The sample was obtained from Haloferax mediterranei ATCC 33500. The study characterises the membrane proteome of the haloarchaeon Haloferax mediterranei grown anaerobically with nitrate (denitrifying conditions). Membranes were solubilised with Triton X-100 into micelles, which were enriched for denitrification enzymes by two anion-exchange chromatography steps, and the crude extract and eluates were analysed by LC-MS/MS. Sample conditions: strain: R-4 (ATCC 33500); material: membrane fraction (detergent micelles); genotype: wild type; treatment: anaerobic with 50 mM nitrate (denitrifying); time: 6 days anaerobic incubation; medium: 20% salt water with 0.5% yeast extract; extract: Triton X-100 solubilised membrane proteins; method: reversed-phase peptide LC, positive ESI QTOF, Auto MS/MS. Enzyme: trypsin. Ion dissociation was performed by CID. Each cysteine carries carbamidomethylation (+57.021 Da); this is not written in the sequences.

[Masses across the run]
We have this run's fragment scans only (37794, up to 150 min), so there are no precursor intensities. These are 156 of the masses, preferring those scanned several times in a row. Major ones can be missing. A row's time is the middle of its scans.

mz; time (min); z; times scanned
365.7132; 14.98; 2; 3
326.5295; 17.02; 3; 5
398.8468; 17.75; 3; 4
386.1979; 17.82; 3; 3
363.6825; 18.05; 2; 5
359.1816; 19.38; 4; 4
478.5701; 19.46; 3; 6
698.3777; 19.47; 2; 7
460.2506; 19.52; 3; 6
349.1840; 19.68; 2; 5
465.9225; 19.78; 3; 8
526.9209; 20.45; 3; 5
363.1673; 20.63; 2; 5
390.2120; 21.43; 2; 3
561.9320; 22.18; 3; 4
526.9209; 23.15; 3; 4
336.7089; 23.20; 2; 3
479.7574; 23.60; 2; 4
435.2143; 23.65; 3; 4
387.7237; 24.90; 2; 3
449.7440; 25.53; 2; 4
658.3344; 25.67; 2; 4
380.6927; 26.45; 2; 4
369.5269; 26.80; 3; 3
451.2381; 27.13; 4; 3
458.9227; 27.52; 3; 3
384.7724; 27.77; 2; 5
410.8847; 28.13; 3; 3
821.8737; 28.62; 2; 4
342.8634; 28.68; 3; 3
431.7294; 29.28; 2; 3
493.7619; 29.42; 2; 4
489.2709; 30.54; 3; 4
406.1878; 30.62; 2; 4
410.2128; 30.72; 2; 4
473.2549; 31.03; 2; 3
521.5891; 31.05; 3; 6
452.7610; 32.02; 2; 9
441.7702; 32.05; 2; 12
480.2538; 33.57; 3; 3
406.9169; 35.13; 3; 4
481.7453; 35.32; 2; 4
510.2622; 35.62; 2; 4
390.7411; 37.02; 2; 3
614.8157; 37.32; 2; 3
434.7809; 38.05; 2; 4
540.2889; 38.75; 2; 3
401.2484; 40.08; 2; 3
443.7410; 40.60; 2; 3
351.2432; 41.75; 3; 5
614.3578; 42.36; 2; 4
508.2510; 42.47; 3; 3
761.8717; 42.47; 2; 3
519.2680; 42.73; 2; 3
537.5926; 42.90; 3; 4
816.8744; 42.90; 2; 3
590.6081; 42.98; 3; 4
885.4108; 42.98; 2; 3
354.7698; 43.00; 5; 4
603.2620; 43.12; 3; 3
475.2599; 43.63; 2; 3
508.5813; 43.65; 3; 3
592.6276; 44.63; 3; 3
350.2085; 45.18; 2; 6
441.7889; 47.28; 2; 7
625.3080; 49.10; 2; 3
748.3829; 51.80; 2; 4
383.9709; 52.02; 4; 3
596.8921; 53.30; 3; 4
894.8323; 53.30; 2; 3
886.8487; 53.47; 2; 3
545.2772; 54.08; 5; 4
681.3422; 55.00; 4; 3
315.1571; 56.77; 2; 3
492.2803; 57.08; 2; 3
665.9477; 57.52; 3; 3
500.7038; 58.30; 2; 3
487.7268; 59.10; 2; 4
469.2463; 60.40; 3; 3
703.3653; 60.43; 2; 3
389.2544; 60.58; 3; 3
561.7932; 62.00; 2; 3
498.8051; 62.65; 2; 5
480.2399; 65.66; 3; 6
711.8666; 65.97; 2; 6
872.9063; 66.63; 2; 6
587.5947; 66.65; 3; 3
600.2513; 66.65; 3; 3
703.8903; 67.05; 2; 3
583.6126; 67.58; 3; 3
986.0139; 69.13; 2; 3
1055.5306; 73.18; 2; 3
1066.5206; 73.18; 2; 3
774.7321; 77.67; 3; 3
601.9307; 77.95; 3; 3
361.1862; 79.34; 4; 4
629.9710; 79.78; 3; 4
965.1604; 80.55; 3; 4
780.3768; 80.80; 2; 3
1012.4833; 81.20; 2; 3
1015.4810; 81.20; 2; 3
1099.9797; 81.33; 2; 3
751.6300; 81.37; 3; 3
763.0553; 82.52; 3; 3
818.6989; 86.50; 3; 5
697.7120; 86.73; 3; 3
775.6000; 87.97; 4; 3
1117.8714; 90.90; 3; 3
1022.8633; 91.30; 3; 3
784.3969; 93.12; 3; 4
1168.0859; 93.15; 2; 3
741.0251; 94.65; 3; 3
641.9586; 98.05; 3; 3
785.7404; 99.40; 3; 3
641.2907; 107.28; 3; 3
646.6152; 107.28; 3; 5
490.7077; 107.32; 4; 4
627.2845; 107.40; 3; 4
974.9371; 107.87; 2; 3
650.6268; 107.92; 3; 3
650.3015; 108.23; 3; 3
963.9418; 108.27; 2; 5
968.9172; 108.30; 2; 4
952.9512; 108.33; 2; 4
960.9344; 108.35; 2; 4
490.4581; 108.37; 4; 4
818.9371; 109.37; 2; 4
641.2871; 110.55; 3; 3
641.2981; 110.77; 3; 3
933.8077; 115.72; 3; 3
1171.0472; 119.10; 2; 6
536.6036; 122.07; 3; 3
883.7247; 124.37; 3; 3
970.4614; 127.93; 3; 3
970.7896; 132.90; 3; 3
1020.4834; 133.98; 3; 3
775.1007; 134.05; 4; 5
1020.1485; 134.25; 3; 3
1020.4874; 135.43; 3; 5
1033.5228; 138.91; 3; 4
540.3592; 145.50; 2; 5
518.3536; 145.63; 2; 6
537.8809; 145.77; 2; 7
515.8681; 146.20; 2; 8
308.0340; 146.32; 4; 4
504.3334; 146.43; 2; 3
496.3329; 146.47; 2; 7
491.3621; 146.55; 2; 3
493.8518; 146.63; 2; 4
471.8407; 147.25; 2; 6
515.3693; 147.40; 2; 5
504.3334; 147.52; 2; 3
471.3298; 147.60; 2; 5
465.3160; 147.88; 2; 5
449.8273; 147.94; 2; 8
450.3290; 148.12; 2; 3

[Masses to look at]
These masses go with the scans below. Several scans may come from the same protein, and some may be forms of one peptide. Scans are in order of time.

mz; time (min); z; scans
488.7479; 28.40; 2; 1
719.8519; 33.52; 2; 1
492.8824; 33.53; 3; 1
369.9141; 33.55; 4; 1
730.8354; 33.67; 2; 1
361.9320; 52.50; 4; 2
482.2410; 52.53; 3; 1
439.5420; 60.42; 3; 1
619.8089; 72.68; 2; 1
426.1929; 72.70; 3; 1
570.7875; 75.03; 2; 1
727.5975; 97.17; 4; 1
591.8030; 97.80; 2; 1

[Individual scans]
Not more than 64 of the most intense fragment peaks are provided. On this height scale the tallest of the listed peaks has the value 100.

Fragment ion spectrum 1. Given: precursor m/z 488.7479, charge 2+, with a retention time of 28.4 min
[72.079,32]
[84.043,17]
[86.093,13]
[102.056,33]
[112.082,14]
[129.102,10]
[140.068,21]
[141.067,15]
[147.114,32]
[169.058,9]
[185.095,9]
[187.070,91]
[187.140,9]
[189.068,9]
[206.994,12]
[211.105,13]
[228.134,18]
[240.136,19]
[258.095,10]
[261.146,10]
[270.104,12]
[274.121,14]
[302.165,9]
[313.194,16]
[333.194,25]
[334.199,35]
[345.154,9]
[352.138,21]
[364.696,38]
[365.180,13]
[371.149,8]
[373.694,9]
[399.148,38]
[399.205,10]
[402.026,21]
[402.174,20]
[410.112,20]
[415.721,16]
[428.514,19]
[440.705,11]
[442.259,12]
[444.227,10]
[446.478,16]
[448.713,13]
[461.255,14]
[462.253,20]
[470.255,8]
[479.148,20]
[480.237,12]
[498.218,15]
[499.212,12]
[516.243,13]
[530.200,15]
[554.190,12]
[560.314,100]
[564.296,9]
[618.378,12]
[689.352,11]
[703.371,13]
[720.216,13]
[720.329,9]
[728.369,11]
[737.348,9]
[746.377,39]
Possible sequences:
1. ETGEVQWK (confidence 0.90)
From: Catalase-peroxidase (perA, I3R5Q4)
What each peak is:
147.114: y1
333.194: y2
461.255: y3
560.314: y4
689.352: y5
746.377: y6
373.694: y6²⁺
129.102: y1-H2O
444.227: y3-NH3
728.369: y6-H2O
364.696: y6-H2O²⁺
365.180: y6-NH3²⁺
270.104: b3-H2O
399.148: b4-H2O
498.218: b5-H2O
102.056: a1
72.079: immonium V
84.043: immonium E-H2O

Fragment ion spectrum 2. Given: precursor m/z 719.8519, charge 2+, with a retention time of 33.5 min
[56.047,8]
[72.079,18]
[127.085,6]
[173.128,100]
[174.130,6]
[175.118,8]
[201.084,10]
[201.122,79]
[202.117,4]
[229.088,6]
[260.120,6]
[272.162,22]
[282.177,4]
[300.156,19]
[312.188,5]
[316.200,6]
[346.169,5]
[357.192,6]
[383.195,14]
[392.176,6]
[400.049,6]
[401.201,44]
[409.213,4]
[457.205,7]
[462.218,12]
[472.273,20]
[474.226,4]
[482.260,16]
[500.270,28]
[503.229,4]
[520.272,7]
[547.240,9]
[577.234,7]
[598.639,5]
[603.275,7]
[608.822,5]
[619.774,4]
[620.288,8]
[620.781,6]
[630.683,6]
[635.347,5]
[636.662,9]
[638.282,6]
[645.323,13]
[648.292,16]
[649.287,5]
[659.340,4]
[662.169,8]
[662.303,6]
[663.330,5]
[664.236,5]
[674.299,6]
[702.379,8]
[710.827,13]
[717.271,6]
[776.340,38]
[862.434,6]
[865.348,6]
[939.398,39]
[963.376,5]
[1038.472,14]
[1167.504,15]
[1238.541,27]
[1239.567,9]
Possible sequences:
1. TVAEVYGAADGEEK (confidence 0.90)
From: Catalase-peroxidase (perA, I3R5Q4)
What each peak is:
462.218: y4
648.292: y6
776.340: y8
939.398: y9
1038.472: y10
1167.504: y11
1238.541: y12
619.774: y12²⁺
201.122: b2
272.162: b3
401.201: b4
500.270: b5
663.330: b6
862.434: b9
383.195: b4-H2O
482.260: b5-H2O
645.323: b6-H2O
173.128: a2
472.273: a5
710.827: p-H2O²⁺
201.084: internal AE
300.156: internal VAE
72.079: immonium V
174.130: a2 M+1

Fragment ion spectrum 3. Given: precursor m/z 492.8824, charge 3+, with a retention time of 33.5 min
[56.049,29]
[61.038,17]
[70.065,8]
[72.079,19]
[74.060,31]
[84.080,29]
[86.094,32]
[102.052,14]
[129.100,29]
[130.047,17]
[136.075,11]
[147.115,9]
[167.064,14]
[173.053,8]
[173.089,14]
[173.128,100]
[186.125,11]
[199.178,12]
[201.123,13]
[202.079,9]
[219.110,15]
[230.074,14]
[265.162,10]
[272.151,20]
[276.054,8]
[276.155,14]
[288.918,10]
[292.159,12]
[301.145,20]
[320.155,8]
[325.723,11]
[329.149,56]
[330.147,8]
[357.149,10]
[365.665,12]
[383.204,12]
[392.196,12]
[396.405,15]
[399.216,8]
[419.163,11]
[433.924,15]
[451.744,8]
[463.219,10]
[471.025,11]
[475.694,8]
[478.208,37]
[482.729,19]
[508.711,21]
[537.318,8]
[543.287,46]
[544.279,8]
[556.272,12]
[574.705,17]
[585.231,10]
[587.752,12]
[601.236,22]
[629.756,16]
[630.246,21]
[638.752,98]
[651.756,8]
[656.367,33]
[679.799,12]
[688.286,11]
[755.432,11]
Possible sequences: no reliable match

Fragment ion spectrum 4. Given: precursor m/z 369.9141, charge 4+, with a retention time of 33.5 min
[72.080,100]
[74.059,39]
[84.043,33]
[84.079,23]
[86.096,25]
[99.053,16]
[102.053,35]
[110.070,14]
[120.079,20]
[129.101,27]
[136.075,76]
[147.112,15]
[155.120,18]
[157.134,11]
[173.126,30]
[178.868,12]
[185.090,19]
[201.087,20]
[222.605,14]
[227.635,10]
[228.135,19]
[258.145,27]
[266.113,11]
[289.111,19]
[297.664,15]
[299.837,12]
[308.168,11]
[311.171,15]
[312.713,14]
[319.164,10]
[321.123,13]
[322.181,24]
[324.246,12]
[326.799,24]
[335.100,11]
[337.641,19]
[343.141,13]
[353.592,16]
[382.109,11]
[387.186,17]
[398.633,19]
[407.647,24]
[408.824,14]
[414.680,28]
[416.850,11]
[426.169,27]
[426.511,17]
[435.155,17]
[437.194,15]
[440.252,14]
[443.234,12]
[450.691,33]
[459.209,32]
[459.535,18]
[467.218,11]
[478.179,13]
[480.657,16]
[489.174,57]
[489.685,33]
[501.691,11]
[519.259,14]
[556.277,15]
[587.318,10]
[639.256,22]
Possible sequences: no reliable match

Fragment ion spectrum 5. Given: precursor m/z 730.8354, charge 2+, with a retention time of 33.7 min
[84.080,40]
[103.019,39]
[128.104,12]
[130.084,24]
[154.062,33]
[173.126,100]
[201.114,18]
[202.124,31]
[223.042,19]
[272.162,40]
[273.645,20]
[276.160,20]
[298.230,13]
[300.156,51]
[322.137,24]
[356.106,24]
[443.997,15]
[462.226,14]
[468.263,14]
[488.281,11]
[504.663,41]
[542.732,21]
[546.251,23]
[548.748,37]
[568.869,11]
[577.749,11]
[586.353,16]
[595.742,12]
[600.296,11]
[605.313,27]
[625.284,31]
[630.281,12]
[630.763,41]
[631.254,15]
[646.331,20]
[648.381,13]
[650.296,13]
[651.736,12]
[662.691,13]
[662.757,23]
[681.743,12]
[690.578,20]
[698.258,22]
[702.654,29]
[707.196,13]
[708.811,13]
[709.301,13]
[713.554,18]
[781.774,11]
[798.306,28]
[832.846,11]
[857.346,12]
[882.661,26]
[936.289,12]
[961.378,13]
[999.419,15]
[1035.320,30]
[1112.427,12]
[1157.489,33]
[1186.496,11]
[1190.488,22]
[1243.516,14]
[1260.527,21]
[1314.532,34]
Possible sequences: none found

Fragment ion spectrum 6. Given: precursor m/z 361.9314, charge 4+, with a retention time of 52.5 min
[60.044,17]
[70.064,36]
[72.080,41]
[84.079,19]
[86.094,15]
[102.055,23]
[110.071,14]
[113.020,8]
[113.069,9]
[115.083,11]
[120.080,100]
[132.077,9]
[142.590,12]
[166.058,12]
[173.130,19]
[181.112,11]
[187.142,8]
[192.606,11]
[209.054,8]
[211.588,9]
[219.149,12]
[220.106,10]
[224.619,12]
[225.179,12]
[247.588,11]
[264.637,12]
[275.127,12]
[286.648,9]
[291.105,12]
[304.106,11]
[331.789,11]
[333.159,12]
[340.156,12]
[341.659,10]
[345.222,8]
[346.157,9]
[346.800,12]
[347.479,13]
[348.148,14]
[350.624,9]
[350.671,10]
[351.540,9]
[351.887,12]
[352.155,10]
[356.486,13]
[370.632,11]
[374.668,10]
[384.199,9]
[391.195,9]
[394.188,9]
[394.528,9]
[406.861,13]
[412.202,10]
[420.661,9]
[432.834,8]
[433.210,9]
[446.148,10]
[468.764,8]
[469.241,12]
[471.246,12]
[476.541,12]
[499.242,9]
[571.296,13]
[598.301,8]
Possible sequences:
1. FVHDFVETWHK (confidence 0.95)
From: Catalase-peroxidase (perA, I3R5Q4)
What each peak is:
142.590: y2²⁺
571.296: y4
350.671: y5²⁺
433.210: y10³⁺
384.199: b3
192.606: b3²⁺
391.195: y6-H2O²⁺
219.149: a2
72.080: immonium V
84.079: immonium K-NH3
102.055: immonium E
110.071: immonium H
120.080: immonium F

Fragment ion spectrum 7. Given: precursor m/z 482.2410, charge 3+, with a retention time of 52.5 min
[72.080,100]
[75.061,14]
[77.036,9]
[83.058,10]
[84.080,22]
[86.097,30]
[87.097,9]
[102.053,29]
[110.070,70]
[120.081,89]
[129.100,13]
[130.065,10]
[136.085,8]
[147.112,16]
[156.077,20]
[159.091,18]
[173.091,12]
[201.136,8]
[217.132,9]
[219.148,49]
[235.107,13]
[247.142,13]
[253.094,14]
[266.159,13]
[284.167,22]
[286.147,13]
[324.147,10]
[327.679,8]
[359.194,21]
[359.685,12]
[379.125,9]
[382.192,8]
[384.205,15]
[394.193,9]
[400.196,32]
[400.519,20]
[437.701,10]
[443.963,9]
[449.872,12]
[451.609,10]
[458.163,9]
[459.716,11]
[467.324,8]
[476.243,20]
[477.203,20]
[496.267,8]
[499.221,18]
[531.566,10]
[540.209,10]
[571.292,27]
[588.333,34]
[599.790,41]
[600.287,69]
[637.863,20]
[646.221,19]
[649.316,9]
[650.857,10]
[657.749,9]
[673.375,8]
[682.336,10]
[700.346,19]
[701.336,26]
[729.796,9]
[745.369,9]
Possible sequences:
1. FVHDFVETWHK (confidence 0.99)
From: Catalase-peroxidase (perA, I3R5Q4)
What each peak is:
147.112: y1
284.167: y2
571.292: y4
286.147: y4²⁺
700.346: y5
599.790: y9²⁺
649.316: y10²⁺
247.142: b2
384.205: b3
499.221: b4
745.369: b6
437.701: b7²⁺
129.100: y1-H2O
266.159: y2-H2O
682.336: y5-H2O
219.148: a2
476.243: p-H2O³⁺
253.094: internal HD
72.080: immonium V
84.080: immonium K-NH3
102.053: immonium E
110.070: immonium H
120.081: immonium F
159.091: immonium W

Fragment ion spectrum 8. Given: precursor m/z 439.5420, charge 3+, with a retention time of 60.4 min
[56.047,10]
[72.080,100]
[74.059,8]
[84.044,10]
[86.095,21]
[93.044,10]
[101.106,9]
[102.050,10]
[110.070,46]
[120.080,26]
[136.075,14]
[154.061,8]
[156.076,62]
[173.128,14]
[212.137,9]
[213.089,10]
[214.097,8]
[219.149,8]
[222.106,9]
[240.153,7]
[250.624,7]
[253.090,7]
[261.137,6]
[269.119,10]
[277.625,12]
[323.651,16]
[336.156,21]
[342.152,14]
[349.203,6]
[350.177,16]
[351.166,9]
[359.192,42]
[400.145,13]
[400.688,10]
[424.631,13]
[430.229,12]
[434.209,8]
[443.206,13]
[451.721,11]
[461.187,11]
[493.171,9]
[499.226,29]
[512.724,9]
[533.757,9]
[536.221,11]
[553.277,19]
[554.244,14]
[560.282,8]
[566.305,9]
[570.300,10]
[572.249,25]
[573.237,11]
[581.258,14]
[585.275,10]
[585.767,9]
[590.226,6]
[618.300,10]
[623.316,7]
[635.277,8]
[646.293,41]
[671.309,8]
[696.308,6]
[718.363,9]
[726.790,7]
Against scan 7, the neutral mass is about 128.10 Da lighter. The peaks in common include scan 7's b4. Shifted by that mass, divided by the ion's charge: scan 7's y2 to 156.076 (y1 here), y4 to 443.206 (y3 here), y5 to 572.249 (y4 here), y10²⁺ to 585.275 (y9²⁺ here).
Possible sequences:
1. FVHDFVETWH (confidence 0.99)
From: Catalase-peroxidase (perA, I3R5Q4)
What each peak is:
156.076: y1
342.152: y2
443.206: y3
222.106: y3²⁺
572.249: y4
671.309: y5
336.156: y5²⁺
585.275: y9²⁺
499.226: b4
646.293: b5
323.651: b5²⁺
581.258: b9²⁺
554.244: y4-H2O
277.625: y4-H2O²⁺
400.688: y6-H2O²⁺
219.149: a2
618.300: a5
253.090: internal HD
72.080: immonium V
74.059: immonium T
84.044: immonium E-H2O
110.070: immonium H
120.080: immonium F

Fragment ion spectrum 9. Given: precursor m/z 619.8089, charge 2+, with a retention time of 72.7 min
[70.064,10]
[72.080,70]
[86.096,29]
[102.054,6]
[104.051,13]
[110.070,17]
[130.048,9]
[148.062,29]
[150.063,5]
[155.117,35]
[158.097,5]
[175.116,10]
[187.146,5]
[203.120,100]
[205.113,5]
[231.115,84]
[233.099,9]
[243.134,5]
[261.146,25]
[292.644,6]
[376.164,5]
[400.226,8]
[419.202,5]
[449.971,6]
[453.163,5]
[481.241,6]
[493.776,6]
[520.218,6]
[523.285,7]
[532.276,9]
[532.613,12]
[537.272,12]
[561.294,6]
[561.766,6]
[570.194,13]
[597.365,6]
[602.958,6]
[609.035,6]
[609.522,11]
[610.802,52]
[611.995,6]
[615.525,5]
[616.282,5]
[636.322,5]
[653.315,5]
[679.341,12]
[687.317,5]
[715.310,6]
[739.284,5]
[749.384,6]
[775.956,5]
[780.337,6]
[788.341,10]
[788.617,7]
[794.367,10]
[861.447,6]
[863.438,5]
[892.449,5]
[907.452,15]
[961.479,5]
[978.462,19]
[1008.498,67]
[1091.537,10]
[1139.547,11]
Possible sequences:
1. VMTLDRFDLE (confidence 0.99)
From: Catalase-peroxidase (perA, I3R5Q4)
What each peak is:
148.062: y1
261.146: y2
376.164: y3
679.341: y5
794.367: y6
907.452: y7
1008.498: y8
1139.547: y9
231.115: b2
863.438: b7
978.462: b8
1091.537: b9
130.048: y1-H2O
243.134: y2-H2O
561.766: y9-NH3²⁺
537.272: b9-H2O²⁺
203.120: a2
610.802: p-H2O²⁺
419.202: internal DRF
72.080: immonium V
86.096: immonium L/I
102.054: immonium E
104.051: immonium M

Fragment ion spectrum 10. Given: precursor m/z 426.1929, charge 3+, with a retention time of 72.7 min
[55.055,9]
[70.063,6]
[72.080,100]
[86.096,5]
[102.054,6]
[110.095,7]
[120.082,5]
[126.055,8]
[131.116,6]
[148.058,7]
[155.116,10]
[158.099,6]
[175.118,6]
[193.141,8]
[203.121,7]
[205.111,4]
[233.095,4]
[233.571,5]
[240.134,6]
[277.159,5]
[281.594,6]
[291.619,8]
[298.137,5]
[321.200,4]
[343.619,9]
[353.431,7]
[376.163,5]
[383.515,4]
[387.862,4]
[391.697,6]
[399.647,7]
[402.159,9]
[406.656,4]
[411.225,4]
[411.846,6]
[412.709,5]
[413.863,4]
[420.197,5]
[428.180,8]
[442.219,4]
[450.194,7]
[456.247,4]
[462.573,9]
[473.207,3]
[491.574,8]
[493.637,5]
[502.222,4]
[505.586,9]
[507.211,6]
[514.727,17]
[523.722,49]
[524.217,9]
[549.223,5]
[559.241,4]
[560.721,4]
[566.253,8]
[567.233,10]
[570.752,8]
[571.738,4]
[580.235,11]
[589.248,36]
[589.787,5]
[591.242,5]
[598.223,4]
Possible sequences: unknown

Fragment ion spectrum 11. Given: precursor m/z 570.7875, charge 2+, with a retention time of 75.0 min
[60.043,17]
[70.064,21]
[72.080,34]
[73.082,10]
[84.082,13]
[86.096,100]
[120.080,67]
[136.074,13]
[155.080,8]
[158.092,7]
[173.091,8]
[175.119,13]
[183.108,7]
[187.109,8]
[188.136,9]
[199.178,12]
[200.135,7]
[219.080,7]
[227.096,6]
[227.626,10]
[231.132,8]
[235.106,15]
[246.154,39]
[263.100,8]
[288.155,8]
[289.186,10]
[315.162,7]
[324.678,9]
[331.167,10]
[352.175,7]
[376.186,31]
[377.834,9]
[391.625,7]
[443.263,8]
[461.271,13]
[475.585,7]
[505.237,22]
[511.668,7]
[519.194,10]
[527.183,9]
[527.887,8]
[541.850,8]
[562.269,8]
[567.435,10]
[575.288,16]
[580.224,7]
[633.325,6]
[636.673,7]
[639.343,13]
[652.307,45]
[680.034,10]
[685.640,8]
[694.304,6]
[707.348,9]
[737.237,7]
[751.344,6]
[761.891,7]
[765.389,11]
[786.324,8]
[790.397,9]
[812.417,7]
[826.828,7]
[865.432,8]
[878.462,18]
Possible sequences:
1. FDLIFGSN(deam)AR (confidence 0.99)
From: Catalase-peroxidase (perA, I3R5Q4)
What each peak is:
175.119: y1
246.154: y2
505.237: y5
652.307: y6
765.389: y7
878.462: y8
263.100: b2
376.186: b3
158.092: y1-NH3
235.106: a2
562.269: p-NH3²⁺
86.096: immonium L/I
120.080: immonium F

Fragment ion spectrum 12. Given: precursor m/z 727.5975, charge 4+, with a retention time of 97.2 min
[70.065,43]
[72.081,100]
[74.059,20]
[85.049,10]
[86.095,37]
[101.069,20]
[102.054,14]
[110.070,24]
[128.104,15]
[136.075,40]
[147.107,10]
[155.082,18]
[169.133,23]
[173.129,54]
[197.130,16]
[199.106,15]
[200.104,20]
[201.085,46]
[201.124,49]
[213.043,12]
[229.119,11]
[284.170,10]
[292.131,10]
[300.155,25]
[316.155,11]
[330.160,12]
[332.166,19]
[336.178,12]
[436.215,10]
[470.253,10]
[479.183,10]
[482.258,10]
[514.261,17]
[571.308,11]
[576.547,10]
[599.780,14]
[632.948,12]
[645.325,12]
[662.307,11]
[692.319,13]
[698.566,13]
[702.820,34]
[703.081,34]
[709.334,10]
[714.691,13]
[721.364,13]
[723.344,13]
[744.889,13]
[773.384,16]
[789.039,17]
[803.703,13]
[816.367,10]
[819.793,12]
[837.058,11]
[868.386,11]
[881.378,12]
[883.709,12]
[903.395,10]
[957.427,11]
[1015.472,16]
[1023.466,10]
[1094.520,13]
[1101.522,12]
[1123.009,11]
Possible sequences:
1. TVAEVYGAADGEEK(carb)FVHDFVETWHK (confidence 0.30)
From: Catalase-peroxidase (perA, I3R5Q4), if the peptide is right
What each peak is:
74.059: y1²⁺
284.170: y2
470.253: y3
571.308: y4
599.780: y9²⁺
1023.466: y16²⁺
1094.520: y18²⁺
1123.009: y19²⁺
201.124: b2
957.427: y15-NH3²⁺
482.258: b5-H2O
645.325: b6-H2O
773.384: b8-H2O
173.129: a2
723.344: p-NH3⁴⁺
200.104: internal GAA
300.155: internal VAE
72.081: immonium V
102.054: immonium E
110.070: immonium H
136.075: immonium Y

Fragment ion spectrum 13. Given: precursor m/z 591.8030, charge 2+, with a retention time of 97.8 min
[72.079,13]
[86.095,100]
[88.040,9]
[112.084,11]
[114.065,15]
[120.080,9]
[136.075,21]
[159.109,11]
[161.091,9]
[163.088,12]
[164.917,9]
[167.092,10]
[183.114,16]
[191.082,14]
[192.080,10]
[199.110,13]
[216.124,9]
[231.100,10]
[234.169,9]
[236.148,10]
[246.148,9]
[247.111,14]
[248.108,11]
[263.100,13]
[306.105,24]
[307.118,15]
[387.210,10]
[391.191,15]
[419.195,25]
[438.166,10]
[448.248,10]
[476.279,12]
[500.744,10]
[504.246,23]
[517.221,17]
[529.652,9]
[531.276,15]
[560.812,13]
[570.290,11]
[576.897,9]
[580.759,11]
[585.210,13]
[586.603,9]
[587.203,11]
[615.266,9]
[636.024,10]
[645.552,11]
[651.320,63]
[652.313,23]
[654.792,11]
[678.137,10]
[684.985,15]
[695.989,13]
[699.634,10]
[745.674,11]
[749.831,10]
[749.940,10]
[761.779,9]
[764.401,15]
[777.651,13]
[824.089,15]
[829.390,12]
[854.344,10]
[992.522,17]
Possible sequences:
1. (carb)-FDLIFGSNAR (confidence 0.85)
From: Catalase-peroxidase (perA, I3R5Q4)
What each peak is:
504.246: y5
651.320: y6
764.401: y7
992.522: y9
191.082: b1
306.105: b2
419.195: b3
163.088: a1
391.191: a3
86.095: immonium L/I
88.040: immonium D
120.080: immonium F

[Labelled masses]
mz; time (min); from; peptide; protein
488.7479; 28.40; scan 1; ETGEVQWK; perA
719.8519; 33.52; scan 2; TVAEVYGAADGEEK; perA
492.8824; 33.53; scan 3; unknown; -
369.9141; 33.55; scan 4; unknown; -
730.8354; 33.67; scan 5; unknown; -
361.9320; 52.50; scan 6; FVHDFVETWHK; perA
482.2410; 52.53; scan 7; FVHDFVETWHK; perA
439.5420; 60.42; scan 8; FVHDFVETWH; perA
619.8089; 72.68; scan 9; VMTLDRFDLE; perA
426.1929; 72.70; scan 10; unknown; -
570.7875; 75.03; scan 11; FDLIFGSN(deam)AR; perA
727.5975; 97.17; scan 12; TVAEVYGAADGEEK(carb)FVHDFVETWHK (only a guess); perA, if the peptide is right
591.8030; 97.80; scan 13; (carb)-FDLIFGSNAR; perA

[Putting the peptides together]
- Scans 1, 2, 6, 7, 8, 9, 11 and 13: 6 peptides of Catalase-peroxidase (perA, I3R5Q4). These scans cover residues 657-664, 668-677 and 680-714 of its 714 residues. Scan 12 may belong here too.